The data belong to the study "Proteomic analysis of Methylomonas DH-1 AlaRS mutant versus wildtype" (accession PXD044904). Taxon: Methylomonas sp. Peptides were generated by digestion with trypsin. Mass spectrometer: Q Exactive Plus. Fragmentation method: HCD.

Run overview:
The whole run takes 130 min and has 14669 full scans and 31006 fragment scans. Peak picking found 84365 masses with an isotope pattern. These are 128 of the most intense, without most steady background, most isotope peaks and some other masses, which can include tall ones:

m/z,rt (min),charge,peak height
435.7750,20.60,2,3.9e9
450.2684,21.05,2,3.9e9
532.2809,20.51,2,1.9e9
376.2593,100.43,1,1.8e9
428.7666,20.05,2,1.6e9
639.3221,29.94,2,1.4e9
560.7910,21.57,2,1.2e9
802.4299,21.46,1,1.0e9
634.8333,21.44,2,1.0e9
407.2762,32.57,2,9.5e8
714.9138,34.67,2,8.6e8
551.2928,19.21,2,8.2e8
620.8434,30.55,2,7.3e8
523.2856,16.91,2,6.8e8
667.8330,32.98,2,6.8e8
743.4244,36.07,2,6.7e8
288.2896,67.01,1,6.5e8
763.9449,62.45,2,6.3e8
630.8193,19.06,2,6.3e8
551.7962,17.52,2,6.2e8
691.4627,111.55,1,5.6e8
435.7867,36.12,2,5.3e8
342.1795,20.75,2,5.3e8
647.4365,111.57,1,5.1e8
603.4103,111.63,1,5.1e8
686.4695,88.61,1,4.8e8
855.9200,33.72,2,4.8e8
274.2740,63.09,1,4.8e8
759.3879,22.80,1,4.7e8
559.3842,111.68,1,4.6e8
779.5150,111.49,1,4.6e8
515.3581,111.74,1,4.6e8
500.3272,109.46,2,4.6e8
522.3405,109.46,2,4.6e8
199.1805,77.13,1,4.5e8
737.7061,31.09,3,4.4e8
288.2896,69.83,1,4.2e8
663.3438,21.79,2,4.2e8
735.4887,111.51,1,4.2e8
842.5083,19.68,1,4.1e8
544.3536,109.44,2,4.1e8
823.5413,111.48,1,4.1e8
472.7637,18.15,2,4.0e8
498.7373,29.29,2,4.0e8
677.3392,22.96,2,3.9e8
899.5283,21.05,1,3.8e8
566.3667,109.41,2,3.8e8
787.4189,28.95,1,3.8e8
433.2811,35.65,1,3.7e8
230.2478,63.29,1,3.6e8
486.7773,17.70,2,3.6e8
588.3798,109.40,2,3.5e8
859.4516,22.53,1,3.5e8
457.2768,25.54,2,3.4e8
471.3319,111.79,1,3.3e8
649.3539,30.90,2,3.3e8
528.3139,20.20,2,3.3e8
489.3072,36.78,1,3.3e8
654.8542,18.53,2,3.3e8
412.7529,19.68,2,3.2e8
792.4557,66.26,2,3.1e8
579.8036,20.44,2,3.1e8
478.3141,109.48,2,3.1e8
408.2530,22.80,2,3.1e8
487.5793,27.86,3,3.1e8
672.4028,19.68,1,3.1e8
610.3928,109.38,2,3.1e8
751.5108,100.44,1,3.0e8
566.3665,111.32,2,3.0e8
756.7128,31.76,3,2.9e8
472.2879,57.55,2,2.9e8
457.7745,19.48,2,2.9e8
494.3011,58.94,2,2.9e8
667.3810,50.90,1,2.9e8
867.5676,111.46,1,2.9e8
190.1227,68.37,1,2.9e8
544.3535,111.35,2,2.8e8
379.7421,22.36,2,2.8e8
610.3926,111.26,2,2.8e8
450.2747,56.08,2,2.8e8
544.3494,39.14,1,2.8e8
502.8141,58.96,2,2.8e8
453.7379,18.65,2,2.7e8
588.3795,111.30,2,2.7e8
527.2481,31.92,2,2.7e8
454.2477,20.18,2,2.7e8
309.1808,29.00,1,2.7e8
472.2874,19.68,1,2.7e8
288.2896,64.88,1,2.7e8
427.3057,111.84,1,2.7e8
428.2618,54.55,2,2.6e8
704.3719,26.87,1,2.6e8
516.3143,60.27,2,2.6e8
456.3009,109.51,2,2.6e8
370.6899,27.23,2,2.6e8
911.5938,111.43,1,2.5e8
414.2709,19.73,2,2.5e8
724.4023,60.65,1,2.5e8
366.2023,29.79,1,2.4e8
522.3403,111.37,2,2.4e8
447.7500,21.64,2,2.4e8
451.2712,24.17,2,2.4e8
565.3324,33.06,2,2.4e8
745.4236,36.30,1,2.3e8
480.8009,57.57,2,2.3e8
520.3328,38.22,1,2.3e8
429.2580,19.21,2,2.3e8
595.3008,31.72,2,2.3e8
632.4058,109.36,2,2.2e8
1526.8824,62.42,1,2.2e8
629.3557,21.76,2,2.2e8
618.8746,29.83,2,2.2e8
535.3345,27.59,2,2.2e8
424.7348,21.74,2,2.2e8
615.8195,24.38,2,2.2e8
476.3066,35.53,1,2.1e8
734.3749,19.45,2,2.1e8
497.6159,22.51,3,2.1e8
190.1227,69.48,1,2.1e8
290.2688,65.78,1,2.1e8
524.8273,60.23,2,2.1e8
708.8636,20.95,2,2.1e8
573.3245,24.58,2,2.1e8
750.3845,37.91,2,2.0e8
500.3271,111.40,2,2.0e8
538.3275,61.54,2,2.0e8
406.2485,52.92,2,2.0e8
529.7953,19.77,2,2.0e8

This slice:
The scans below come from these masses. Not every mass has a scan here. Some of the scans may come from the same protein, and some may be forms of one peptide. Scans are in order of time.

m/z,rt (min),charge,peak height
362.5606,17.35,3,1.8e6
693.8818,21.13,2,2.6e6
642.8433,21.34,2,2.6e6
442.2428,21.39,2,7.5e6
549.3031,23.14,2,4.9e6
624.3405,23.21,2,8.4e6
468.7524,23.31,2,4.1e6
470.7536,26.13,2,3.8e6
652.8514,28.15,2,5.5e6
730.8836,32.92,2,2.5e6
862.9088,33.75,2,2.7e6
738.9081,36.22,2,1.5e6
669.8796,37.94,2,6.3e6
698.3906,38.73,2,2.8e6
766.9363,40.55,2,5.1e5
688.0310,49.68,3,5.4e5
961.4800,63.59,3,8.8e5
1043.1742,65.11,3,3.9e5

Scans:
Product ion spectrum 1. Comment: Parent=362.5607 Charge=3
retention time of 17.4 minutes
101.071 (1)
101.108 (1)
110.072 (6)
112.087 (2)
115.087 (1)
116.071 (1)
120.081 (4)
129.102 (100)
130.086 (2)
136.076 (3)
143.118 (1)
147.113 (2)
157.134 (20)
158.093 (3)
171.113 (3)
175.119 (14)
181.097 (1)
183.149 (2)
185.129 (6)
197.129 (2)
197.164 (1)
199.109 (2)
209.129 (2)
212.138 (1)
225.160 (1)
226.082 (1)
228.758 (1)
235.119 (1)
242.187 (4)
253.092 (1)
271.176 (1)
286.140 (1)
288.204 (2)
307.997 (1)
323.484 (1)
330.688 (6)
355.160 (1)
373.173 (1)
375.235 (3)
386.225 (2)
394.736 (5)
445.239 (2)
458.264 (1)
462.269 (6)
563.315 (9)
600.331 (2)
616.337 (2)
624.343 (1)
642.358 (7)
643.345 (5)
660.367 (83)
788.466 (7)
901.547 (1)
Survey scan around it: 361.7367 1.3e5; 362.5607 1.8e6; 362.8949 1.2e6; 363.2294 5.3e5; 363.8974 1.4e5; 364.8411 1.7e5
Putative peptide: IALKPTSSLR
Match probability: 99%
Other contenders: none
Peaks accounted for: 175.119: y1, 288.204: y2, 375.235: y3, 462.269: y4, 563.315: y5, 660.367: y6, 330.688: y6++, 788.466: y7, 394.736: y7++, 901.547: y8, 185.129: b2, 158.093: y1-NH3, 271.176: y2-NH3, 445.239: y4-NH3, 642.358: y6-H2O, 643.345: y6-NH3, 386.225: y7-NH3++, 157.134: a2, 171.113: PT-CO internal, 181.097: PT-H2O internal, 199.109: PT internal, 242.187: LK internal, 286.140: PTS internal, 373.173: PTSS internal, 101.108: imm K, 112.087: imm R-NH3

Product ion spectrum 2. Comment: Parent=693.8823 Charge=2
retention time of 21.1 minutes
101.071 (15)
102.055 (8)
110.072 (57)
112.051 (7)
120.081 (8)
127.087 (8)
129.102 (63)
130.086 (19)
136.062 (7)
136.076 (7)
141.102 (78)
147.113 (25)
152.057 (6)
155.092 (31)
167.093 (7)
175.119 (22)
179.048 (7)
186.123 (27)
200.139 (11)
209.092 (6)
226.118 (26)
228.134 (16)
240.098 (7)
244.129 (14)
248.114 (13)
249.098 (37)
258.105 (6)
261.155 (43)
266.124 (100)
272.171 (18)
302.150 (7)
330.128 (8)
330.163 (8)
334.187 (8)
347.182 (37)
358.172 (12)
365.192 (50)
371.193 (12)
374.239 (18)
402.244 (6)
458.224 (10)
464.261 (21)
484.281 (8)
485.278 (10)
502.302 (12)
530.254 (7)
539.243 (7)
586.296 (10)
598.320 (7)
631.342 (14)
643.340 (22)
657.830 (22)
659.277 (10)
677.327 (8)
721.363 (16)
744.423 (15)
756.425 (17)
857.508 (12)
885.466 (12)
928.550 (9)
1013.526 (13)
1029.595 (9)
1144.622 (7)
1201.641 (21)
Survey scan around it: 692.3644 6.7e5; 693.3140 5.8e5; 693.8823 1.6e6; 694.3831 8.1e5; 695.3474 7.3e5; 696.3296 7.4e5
Putative peptide: (cam)-KGDTALLEQLNK
Match probability: 80%
Other contenders: K(cam)GDTALLEQLNK (confidence 10%)
Same sequence; the site is what is uncertain.
Peaks accounted for (first sequence): 147.113: y1, 261.155: y2, 374.239: y3, 502.302: y4, 631.342: y5, 744.423: y6, 857.508: y7, 928.550: y8, 1029.595: y9, 1144.622: y10, 1201.641: y11, 186.123: b1, 358.172: b3, 530.254: b5, 643.340: b6, 756.425: b7, 885.466: b8, 1013.526: b9, 129.102: y1-H2O, 130.086: y1-NH3, 244.129: y2-NH3, 226.118: b2-NH3, 371.193: LEQ internal, 101.071: imm Q, 102.055: imm E

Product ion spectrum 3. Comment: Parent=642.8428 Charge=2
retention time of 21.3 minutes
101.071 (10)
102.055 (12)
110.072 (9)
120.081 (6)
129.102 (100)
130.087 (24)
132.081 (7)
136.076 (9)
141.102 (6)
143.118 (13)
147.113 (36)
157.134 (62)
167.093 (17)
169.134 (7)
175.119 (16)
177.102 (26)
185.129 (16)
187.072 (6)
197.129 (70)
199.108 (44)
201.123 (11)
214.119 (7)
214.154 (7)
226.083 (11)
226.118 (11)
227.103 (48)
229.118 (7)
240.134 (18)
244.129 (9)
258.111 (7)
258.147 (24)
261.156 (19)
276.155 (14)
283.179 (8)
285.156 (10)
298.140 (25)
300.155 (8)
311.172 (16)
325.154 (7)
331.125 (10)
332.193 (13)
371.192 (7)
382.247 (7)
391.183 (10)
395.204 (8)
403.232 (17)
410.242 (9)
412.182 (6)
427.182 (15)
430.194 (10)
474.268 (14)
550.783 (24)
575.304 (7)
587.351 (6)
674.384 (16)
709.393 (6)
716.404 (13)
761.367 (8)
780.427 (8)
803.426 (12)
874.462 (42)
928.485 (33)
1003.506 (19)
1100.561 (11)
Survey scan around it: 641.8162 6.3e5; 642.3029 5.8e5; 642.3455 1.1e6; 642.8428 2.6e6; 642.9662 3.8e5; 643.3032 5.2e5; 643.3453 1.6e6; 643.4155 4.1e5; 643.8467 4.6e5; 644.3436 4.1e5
Putative peptide: ALPEAESLAAANK
Match probability: 99%
Other contenders: none
Peaks accounted for: 147.113: y1, 261.156: y2, 332.193: y3, 403.232: y4, 474.268: y5, 587.351: y6, 674.384: y7, 803.426: y8, 874.462: y9, 1003.506: y10, 1100.561: y11, 550.783: y11++, 185.129: b2, 129.102: y1-H2O, 130.087: y1-NH3, 244.129: y2-NH3, 157.134: a2, 214.119: AAA internal, 298.140: PEA internal, 427.182: PEAE internal, 102.055: imm E

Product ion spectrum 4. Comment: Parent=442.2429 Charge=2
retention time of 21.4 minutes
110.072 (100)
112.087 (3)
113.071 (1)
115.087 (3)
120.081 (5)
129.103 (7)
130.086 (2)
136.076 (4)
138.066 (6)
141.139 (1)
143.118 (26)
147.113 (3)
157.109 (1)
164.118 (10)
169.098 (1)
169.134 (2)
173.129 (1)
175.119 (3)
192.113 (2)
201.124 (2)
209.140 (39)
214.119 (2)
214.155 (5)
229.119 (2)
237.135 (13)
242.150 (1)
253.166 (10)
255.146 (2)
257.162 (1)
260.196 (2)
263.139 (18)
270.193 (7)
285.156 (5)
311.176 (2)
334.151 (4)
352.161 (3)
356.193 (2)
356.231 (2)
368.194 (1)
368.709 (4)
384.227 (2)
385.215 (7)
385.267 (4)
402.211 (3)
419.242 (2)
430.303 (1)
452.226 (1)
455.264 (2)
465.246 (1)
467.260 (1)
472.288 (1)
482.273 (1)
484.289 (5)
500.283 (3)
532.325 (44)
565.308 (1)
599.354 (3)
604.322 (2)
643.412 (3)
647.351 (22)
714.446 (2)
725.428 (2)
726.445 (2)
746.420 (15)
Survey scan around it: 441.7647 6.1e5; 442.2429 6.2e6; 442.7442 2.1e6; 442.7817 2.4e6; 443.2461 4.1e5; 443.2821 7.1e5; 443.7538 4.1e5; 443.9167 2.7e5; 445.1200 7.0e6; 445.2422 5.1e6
Putative peptide: VHDLFPR
Match probability: 40%
Other contenders: HVDLFPR (confidence 35%)
These differ by one swap of neighbours.
Peaks accounted for (first sequence): 175.119: y1, 419.242: y3, 532.325: y4, 647.351: y5, 237.135: b2, 352.161: b3, 465.246: b4, 157.109: y1-H2O, 255.146: y2-NH3, 402.211: y3-NH3, 334.151: b3-H2O, 209.140: a2, 201.124: DL-CO internal, 229.119: DL internal, 110.072: imm H, 112.087: imm R-NH3, 120.081: imm F

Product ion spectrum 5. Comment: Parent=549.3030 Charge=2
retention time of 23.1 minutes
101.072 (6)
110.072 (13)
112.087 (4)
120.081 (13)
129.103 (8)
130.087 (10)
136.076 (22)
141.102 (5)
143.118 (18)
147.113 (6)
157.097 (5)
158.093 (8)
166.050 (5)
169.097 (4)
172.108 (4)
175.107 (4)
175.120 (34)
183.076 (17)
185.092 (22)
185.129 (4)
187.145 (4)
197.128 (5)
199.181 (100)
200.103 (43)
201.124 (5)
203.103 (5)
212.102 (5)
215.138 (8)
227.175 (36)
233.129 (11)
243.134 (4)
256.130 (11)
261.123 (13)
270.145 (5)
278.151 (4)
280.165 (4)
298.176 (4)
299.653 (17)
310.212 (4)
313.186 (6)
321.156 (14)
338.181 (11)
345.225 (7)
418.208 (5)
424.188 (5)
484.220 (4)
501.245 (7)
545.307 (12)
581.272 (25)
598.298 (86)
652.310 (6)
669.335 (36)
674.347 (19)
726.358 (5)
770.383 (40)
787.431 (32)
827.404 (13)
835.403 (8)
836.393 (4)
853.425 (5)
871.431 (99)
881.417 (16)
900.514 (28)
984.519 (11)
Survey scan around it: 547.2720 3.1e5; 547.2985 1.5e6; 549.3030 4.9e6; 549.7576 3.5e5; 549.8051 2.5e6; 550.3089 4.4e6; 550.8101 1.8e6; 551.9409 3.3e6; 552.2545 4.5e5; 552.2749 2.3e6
Putative peptide: LLTTAPYYR
Match probability: 99%
Other contenders: none
Peaks accounted for: 175.120: y1, 338.181: y2, 501.245: y3, 598.298: y4, 299.653: y4++, 669.335: y5, 770.383: y6, 871.431: y7, 984.519: y8, 227.175: b2, 158.093: y1-NH3, 321.156: y2-NH3, 484.220: y3-NH3, 581.272: y4-NH3, 652.310: y5-NH3, 853.425: y7-H2O, 310.212: b3-H2O, 199.181: a2, 141.102: AP-CO internal, 169.097: AP internal, 175.107: TT-CO internal, 185.092: TT-H2O internal, 187.145: LT-CO internal, 197.128: LT-H2O internal, 203.103: TT internal, 215.138: LT internal, 233.129: PY-CO internal, 261.123: PY internal, 270.145: TAP internal, 424.188: PYY internal, 112.087: imm R-NH3, 136.076: imm Y

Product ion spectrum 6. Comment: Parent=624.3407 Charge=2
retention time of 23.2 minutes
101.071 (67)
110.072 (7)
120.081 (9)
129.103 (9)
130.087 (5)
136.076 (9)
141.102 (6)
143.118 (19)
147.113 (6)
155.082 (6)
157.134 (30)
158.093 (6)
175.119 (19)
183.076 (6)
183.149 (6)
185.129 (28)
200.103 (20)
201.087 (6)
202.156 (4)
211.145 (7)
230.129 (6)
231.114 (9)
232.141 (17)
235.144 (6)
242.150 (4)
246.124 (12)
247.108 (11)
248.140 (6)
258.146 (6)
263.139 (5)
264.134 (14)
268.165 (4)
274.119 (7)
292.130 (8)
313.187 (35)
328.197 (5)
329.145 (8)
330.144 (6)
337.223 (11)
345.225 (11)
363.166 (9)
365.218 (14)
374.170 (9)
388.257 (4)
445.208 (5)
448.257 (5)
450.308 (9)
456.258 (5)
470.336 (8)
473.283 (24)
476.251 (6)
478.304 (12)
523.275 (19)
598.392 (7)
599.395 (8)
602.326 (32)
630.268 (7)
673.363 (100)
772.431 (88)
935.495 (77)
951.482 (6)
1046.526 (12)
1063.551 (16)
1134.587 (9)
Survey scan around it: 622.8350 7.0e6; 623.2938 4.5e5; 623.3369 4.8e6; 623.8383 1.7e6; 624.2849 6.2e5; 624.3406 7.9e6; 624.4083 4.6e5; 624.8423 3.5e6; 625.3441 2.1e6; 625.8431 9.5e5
Putative peptide: LAQYVAEQLGR
Match probability: 99%
Other contenders: none
Peaks accounted for: 175.119: y1, 232.141: y2, 345.225: y3, 473.283: y4, 602.326: y5, 673.363: y6, 772.431: y7, 935.495: y8, 1063.551: y9, 1134.587: y10, 185.129: b2, 313.187: b3, 476.251: b4, 158.093: y1-NH3, 328.197: y3-NH3, 456.258: y4-NH3, 1046.526: y9-NH3, 523.275: y9-H2O++, 157.134: a2, 448.257: a4, 183.076: AE-H2O internal, 200.103: AQ internal, 201.087: AE internal, 235.144: YV-CO internal, 242.150: QL internal, 263.139: YV internal, 264.134: QY-CO internal, 292.130: QY internal, 329.145: AEQ internal, 363.166: AQY internal, 101.071: imm Q, 136.076: imm Y

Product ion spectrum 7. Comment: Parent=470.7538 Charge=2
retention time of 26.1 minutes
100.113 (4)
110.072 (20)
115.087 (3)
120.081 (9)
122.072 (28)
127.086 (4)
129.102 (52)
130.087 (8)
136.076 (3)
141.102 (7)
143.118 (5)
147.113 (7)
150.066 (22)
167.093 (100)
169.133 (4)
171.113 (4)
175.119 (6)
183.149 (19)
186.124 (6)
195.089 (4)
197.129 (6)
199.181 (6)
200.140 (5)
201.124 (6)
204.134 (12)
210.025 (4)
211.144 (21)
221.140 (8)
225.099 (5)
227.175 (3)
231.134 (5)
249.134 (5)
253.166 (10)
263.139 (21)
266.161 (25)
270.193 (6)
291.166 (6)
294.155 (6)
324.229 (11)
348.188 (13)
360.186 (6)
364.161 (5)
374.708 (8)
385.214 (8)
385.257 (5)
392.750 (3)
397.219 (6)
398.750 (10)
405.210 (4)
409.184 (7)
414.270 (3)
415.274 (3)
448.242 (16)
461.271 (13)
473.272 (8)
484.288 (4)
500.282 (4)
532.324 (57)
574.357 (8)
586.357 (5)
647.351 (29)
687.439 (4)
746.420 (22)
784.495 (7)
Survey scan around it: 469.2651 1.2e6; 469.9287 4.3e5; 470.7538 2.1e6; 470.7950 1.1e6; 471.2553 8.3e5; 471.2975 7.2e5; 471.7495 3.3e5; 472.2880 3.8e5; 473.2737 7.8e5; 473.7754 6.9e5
Putative peptide: no confident match

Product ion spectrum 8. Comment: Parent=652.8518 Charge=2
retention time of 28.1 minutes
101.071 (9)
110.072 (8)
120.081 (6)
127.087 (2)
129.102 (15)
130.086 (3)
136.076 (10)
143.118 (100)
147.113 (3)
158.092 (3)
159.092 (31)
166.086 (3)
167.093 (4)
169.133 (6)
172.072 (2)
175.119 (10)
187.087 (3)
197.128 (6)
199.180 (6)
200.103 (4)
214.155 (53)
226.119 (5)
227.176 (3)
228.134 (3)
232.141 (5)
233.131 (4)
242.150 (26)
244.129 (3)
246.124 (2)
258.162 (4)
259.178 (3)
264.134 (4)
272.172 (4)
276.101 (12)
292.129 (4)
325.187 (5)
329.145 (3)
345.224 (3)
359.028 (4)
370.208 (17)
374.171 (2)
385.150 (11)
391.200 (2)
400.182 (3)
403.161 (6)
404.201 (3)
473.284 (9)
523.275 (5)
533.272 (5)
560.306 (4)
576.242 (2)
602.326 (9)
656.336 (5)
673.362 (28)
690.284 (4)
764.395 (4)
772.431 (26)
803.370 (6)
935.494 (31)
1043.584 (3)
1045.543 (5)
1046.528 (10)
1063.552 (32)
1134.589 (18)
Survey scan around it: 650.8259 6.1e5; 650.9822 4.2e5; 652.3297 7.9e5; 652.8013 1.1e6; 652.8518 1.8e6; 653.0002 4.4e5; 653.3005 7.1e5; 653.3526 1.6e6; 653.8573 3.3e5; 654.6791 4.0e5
Relative to scan 6, the neutral mass is about 57.02 Da heavier. Shared peaks include that scan's y3, y4, y5, y6, y7, y8, y9 and y10. Shifted by that mass: scan 6's b2 to 242.150, b3 to 370.208, b4 to 533.272.
Putative peptide: (cam)-LAQYVAEQLGR
Match probability: 85%
Other contenders: none
Peaks accounted for: 175.119: y1, 232.141: y2, 345.224: y3, 473.284: y4, 602.326: y5, 673.362: y6, 772.431: y7, 935.494: y8, 1063.552: y9, 1134.589: y10, 242.150: b2, 370.208: b3, 533.272: b4, 158.092: y1-NH3, 656.336: y6-NH3, 1045.543: y9-H2O, 1046.528: y9-NH3, 523.275: y9-H2O++, 143.118: a1, 214.155: a2, 200.103: AQ internal, 264.134: QY-CO internal, 292.129: QY internal, 329.145: AEQ internal, 391.200: QYV internal, 101.071: imm Q, 136.076: imm Y

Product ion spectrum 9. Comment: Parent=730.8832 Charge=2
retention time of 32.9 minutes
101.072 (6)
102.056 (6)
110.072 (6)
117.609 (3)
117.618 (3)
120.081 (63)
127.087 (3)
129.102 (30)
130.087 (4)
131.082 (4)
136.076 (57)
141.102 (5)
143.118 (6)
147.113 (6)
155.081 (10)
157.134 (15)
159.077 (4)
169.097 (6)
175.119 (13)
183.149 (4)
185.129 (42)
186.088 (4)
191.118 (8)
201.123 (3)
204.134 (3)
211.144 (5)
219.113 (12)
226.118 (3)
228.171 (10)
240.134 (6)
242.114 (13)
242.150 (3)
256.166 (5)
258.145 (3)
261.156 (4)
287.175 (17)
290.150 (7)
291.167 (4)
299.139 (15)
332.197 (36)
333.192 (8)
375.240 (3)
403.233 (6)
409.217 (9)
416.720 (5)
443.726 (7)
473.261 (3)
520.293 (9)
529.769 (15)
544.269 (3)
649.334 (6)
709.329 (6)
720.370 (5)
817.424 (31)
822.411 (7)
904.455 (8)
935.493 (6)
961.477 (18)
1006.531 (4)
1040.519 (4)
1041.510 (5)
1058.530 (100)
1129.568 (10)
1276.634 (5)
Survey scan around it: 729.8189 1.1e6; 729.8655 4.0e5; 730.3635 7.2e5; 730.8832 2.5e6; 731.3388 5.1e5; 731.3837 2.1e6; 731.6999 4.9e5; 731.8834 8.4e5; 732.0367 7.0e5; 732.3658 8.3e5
Putative peptide: IAFAPGSPAETMLR
Match probability: 99%
Other contenders: none
Peaks accounted for: 175.119: y1, 520.293: y4, 649.334: y5, 720.370: y6, 817.424: y7, 409.217: y7++, 904.455: y8, 961.477: y9, 1058.530: y10, 529.769: y10++, 1129.568: y11, 1276.634: y12, 185.129: b2, 332.197: b3, 403.233: b4, 443.726: y8-H2O++, 1040.519: y10-H2O, 1041.510: y10-NH3, 157.134: a2, 375.240: a4, 127.087: PG-CO internal, 141.102: AP-CO internal, 155.081: PG internal, 169.097: AP internal, 191.118: AF-CO internal, 219.113: AF internal, 226.118: APG internal, 242.114: PGS internal, 290.150: AFA internal, 102.056: imm E, 120.081: imm F
Another precursor seems to contribute: NDGPAALIFNDGTR/2 at m/z 730.86, with 709.329: y6, 822.411: y7, 935.493: y8, 1006.531: y9

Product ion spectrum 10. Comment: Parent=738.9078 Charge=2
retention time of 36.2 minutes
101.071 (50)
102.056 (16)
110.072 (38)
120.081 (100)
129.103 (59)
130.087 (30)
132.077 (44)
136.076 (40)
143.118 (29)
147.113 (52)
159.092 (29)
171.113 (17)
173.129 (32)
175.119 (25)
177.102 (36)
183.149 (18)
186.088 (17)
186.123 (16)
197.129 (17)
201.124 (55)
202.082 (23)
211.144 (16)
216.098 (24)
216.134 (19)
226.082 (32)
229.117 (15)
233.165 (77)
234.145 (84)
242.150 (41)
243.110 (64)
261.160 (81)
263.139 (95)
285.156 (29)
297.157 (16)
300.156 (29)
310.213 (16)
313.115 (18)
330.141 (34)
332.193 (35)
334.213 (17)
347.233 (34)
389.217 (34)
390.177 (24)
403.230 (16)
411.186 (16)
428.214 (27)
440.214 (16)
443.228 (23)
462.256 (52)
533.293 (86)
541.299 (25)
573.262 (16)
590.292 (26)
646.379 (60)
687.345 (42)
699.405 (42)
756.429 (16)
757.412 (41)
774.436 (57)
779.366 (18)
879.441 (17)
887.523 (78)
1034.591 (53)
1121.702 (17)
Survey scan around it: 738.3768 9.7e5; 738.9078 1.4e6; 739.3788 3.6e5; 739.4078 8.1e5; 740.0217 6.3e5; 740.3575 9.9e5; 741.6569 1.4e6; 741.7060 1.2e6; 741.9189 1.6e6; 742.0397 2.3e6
Putative peptide: LSNQFLQIADISK
Match probability: 99%
Other contenders: none
Peaks accounted for: 147.113: y1, 234.145: y2, 347.233: y3, 462.256: y4, 533.293: y5, 646.379: y6, 774.436: y7, 887.523: y8, 1034.591: y9, 201.124: b2, 443.228: b4, 590.292: b5, 129.103: y1-H2O, 130.087: y1-NH3, 216.134: y2-H2O, 756.429: y7-H2O, 757.412: y7-NH3, 297.157: b3-H2O, 573.262: b5-NH3, 173.129: a2, 202.082: SN internal, 229.117: DI internal, 233.165: FL-CO internal, 242.150: LQ internal, 243.110: NQ internal, 261.160: FL internal, 300.156: IAD internal, 330.141: SNQ internal, 389.217: QFL internal, 390.177: NQF internal, 428.214: QIAD internal, 101.071: imm Q, 120.081: imm F

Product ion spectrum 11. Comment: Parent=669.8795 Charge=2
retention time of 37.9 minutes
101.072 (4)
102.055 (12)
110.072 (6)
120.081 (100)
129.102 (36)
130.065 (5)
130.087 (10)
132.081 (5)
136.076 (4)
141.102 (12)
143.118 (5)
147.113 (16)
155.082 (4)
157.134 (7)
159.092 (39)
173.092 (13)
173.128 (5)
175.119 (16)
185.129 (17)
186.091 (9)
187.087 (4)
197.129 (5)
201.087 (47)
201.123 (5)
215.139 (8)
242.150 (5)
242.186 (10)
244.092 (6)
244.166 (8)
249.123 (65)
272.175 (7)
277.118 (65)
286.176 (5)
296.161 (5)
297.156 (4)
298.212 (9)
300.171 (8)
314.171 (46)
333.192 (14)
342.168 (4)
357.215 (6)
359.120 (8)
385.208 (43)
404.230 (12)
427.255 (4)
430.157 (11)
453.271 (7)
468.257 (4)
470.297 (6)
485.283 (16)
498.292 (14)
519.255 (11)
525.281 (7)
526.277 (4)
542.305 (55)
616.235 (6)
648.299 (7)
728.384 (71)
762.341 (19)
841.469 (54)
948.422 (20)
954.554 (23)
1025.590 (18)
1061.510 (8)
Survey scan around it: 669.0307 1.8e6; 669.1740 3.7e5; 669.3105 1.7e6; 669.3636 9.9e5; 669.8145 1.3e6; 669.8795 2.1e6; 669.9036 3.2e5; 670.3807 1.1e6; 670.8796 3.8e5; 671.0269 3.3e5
Putative peptide: AEIAILWGPAAAR
Match probability: 99%
Other contenders: none
Peaks accounted for: 175.119: y1, 485.283: y5, 542.305: y6, 728.384: y7, 841.469: y8, 954.554: y9, 1025.590: y10, 201.087: b2, 314.171: b3, 385.208: b4, 498.292: b5, 468.257: y5-NH3, 525.281: y6-NH3, 296.161: b3-H2O, 173.092: a2, 286.176: a3, 357.215: a4, 470.297: a5, 155.082: GP internal, 157.134: IA-CO internal, 185.129: IA internal, 272.175: LW-CO internal, 297.156: GPAA internal, 298.212: IAI internal, 300.171: LW internal, 427.255: EIAI internal, 102.055: imm E, 159.092: imm W

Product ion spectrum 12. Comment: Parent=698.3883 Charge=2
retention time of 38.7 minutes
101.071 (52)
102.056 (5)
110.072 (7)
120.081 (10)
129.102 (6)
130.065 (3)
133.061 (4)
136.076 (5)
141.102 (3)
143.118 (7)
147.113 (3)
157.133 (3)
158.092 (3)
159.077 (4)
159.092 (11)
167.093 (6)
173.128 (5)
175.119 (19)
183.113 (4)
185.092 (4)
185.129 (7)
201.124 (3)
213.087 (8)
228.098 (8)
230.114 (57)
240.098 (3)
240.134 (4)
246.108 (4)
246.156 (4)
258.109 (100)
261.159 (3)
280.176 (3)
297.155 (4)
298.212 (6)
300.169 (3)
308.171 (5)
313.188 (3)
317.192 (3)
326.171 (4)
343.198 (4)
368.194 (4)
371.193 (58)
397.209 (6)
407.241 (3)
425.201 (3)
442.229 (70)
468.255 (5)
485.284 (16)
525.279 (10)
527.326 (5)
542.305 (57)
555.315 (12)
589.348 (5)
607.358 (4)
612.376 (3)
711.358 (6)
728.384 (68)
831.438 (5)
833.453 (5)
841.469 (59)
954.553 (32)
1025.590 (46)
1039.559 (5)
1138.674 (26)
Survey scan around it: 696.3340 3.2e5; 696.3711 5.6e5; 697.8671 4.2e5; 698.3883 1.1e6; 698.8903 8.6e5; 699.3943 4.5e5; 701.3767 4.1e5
Relative to scan 11, the neutral mass is about 57.02 Da heavier. Shared peaks include scan 11's y1, y5, y6, y7, y8, y9 and y10. Moved by the same mass: scan 11's b2 to 258.109, b3 to 371.193, b4 to 442.229, b5 to 555.315.
Putative peptide: (cam)-AEIAILWGPAAAR
Match probability: 70%
Other contenders: none
Peaks accounted for: 175.119: y1, 246.156: y2, 317.192: y3, 485.284: y5, 542.305: y6, 728.384: y7, 841.469: y8, 954.553: y9, 1025.590: y10, 1138.674: y11, 258.109: b2, 371.193: b3, 442.229: b4, 555.315: b5, 158.092: y1-NH3, 300.169: y3-NH3, 468.255: y5-NH3, 525.279: y6-NH3, 711.358: y7-NH3, 240.098: b2-H2O, 101.071: a1, 230.114: a2, 343.198: a3, 157.133: IA-CO internal, 185.129: IA internal, 240.134: PAA internal, 297.155: GPAA internal, 298.212: IAI internal, 102.056: imm E, 159.092: imm W

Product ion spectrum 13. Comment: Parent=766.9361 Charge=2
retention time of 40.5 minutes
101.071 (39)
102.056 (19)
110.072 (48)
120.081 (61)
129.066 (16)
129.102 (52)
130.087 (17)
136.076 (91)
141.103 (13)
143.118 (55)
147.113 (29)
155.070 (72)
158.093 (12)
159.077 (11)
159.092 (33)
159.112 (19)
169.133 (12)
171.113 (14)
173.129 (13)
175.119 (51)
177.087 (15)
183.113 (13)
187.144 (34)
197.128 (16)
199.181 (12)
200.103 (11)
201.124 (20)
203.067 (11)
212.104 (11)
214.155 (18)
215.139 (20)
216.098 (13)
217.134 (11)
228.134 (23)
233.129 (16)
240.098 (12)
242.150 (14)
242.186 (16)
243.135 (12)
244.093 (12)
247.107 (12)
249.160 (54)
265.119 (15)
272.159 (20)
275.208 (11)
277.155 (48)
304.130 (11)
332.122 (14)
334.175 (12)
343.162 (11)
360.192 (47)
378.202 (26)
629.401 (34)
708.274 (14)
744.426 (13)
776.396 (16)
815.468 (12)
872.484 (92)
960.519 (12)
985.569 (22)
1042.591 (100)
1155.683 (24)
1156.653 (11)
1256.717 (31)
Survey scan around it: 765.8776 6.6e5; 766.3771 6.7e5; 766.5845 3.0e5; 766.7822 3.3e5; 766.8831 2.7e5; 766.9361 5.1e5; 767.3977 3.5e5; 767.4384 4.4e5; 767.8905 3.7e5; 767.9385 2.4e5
Putative peptide: IYTIGIGADEILVR
Match probability: 99%
Other contenders: none
Peaks accounted for: 175.119: y1, 629.401: y5, 744.426: y6, 815.468: y7, 872.484: y8, 985.569: y9, 1042.591: y10, 1155.683: y11, 1256.717: y12, 277.155: b2, 378.202: b3, 158.093: y1-NH3, 360.192: b3-H2O, 249.160: a2, 228.134: GIG internal, 242.150: IGA internal, 244.093: GAD internal, 272.159: TIG internal, 102.056: imm E, 136.076: imm Y

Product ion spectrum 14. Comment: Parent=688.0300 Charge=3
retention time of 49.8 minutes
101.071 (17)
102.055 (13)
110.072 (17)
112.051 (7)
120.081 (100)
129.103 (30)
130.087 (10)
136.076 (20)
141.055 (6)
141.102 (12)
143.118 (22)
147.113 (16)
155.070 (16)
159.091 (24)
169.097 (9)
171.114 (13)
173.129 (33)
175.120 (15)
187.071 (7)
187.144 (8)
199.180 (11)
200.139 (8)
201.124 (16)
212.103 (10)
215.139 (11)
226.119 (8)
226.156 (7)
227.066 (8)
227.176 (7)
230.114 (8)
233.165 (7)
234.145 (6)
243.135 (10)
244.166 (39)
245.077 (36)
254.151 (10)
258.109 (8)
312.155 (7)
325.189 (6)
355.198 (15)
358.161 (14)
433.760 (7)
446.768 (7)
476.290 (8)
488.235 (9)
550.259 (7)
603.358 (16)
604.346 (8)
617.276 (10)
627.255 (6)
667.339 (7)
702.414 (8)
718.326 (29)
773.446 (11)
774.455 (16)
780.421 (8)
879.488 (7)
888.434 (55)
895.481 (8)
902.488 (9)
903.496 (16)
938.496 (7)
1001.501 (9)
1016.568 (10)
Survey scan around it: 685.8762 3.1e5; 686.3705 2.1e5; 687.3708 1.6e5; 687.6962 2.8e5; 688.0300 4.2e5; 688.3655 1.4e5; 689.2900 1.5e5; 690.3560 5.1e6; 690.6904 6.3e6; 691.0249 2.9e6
Putative peptide: TVQTLLGEAFIGITEDEPK isolated at M+1
Match probability: 90%
Other contenders: none
Peaks accounted for: 147.113: y1, 244.166: y2, 488.235: y4, 617.276: y5, 718.326: y6, 888.434: y8, 201.124: b2, 129.103: y1-H2O, 130.087: y1-NH3, 226.156: y2-H2O, 355.198: y3-H2O, 312.155: b3-NH3, 895.481: b9-H2O, 173.129: a2, 258.109: GEA internal, 101.071: imm Q, 102.055: imm E, 120.081: imm F

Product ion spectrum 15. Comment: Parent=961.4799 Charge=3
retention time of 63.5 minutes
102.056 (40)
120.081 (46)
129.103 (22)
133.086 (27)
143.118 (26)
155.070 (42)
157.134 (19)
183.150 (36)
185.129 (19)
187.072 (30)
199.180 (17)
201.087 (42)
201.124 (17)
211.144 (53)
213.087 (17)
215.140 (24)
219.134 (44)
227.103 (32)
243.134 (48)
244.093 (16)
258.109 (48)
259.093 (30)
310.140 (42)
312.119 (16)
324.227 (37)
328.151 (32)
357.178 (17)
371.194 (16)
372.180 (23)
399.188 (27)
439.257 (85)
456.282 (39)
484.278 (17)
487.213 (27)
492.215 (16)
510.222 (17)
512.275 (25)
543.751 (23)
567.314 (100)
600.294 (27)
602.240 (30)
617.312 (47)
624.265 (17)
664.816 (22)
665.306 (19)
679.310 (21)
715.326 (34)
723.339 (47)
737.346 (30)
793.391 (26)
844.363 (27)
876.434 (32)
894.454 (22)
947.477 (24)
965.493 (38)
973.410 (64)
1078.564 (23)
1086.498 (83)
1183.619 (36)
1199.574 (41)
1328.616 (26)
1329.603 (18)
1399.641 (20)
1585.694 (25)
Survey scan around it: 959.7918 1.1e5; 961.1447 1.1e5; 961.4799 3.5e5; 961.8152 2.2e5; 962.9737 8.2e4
Putative peptide: DKQDDIEELLEAEGIPLLDEPETALS
Match probability: 90%
Other contenders: none
Peaks accounted for: 219.134: y2, 617.312: y6, 487.213: b4, 602.240: b5, 715.326: b6, 844.363: b7, 973.410: b8, 1086.498: b9, 543.751: b9++, 1199.574: b10, 600.294: b10++, 1328.616: b11, 664.816: b11++, 1399.641: b12, 1585.694: b14, 201.124: y2-H2O, 227.103: b2-NH3, 258.109: AEG internal, 310.140: PET-H2O internal, 324.227: IPL internal, 328.151: PET internal, 371.194: AEGI internal, 399.188: PETA internal, 439.257: PLLD internal, 102.056: imm E

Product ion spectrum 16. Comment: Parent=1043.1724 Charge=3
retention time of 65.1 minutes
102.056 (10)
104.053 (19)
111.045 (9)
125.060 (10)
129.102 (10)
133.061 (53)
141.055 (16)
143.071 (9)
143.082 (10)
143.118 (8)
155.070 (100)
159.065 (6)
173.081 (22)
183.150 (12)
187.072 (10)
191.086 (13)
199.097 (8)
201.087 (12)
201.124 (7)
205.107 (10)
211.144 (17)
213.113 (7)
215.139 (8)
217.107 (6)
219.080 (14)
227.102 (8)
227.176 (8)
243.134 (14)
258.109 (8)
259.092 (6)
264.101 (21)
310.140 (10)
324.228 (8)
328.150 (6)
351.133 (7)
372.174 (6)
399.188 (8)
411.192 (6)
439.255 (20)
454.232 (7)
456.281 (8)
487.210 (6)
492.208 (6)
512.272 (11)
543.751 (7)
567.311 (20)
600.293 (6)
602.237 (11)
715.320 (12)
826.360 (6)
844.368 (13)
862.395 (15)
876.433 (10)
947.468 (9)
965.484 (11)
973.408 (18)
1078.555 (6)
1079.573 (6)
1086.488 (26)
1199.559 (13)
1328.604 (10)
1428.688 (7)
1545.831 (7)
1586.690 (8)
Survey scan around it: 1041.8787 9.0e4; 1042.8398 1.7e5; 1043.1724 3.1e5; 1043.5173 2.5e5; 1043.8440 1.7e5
Against scan 15, this peptide measures about 245.08 Da heavier. Recurring here: that scan's b6, b7, b8, b9, b9++, b10, b10++ and b11. Moved by the same mass: that scan's y6 to 862.395 (y8 here).
Putative peptide: DKQDDIEELLEAEGIPLLDEPETALSMN
Match probability: 90%
Other contenders: none
Peaks accounted for: 133.061: y1, 264.101: y2, 351.133: y3, 862.395: y8, 487.210: b4, 602.237: b5, 715.320: b6, 844.368: b7, 973.408: b8, 1086.488: b9, 543.751: b9++, 1199.559: b10, 600.293: b10++, 1328.604: b11, 227.102: b2-NH3, 826.360: b7-H2O, 258.109: AEG internal, 310.140: PET-H2O internal, 324.228: IPL internal, 328.150: PET internal, 372.174: IEE internal, 399.188: PETA internal, 439.255: PLLD internal, 512.272: PETAL internal, 102.056: imm E, 104.053: imm M

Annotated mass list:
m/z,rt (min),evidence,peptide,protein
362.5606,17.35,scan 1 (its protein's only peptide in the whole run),IALKPTSSLR,aroC (rests on one peptide)
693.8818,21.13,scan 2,(cam)-KGDTALLEQLNK (site uncertain),Methanol oxidation system protein MoxJ (A0AA91I2R7)
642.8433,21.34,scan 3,ALPEAESLAAANK,glyS
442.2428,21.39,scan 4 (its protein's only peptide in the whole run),VHDLFPR (only a guess),"AI-2E family transporter (A0A177NH72), if the peptide is right (rests on one peptide)"
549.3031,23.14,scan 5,LLTTAPYYR,Methanol oxidation system protein MoxJ (A0AA91I2R7)
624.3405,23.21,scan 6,LAQYVAEQLGR,Methanol oxidation system protein MoxJ (A0AA91I2R7)
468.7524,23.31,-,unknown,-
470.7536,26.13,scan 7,unknown,-
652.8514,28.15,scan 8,(cam)-LAQYVAEQLGR,Methanol oxidation system protein MoxJ (A0AA91I2R7)
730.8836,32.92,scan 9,IAFAPGSPAETMLR,Methanol oxidation system protein MoxJ (A0AA91I2R7)
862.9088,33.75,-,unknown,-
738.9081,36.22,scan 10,LSNQFLQIADISK,glyS
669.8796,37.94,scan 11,AEIAILWGPAAAR,Methanol oxidation system protein MoxJ (A0AA91I2R7)
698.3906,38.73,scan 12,(cam)-AEIAILWGPAAAR (uncertain),"Methanol oxidation system protein MoxJ (A0AA91I2R7), if the peptide is right"
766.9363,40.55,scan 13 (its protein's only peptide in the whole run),IYTIGIGADEILVR,BatB protein (A0A177ND91) (rests on one peptide)
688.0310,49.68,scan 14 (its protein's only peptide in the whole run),TVQTLLGEAFIGITEDEPK isolated at M+1,BatB protein (A0A177ND91) (rests on one peptide)
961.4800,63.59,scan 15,DKQDDIEELLEAEGIPLLDEPETALS,Methanol oxidation system protein MoxJ (A0AA91I2R7)
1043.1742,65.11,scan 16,DKQDDIEELLEAEGIPLLDEPETALSMN,Methanol oxidation system protein MoxJ (A0AA91I2R7)

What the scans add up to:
- Scans 2, 5, 6, 8, 9, 11, 15 and 16: 7 peptides of Methanol oxidation system protein MoxJ (A1356_03220, A0AA91I2R7, Methylomonas koyamae). These scans cover residues 50-60, 96-104, 133-146, 188-200, 238-249 and 253-280 of its 280 residues. Scan 12 may belong here too.
- Scans 3 and 10: 2 peptides of Glycine--tRNA ligase beta subunit (glyS, A0A177NDN1, Methylomonas koyamae). These scans cover residues 573-585 and 674-686 of its 689 residues.
- Scans 13 and 14: 2 peptides of BatB protein (A1507_13290, A0A177ND91, Methylomonas koyamae). These scans cover residues 156-174 and 227-240 of its 328 residues.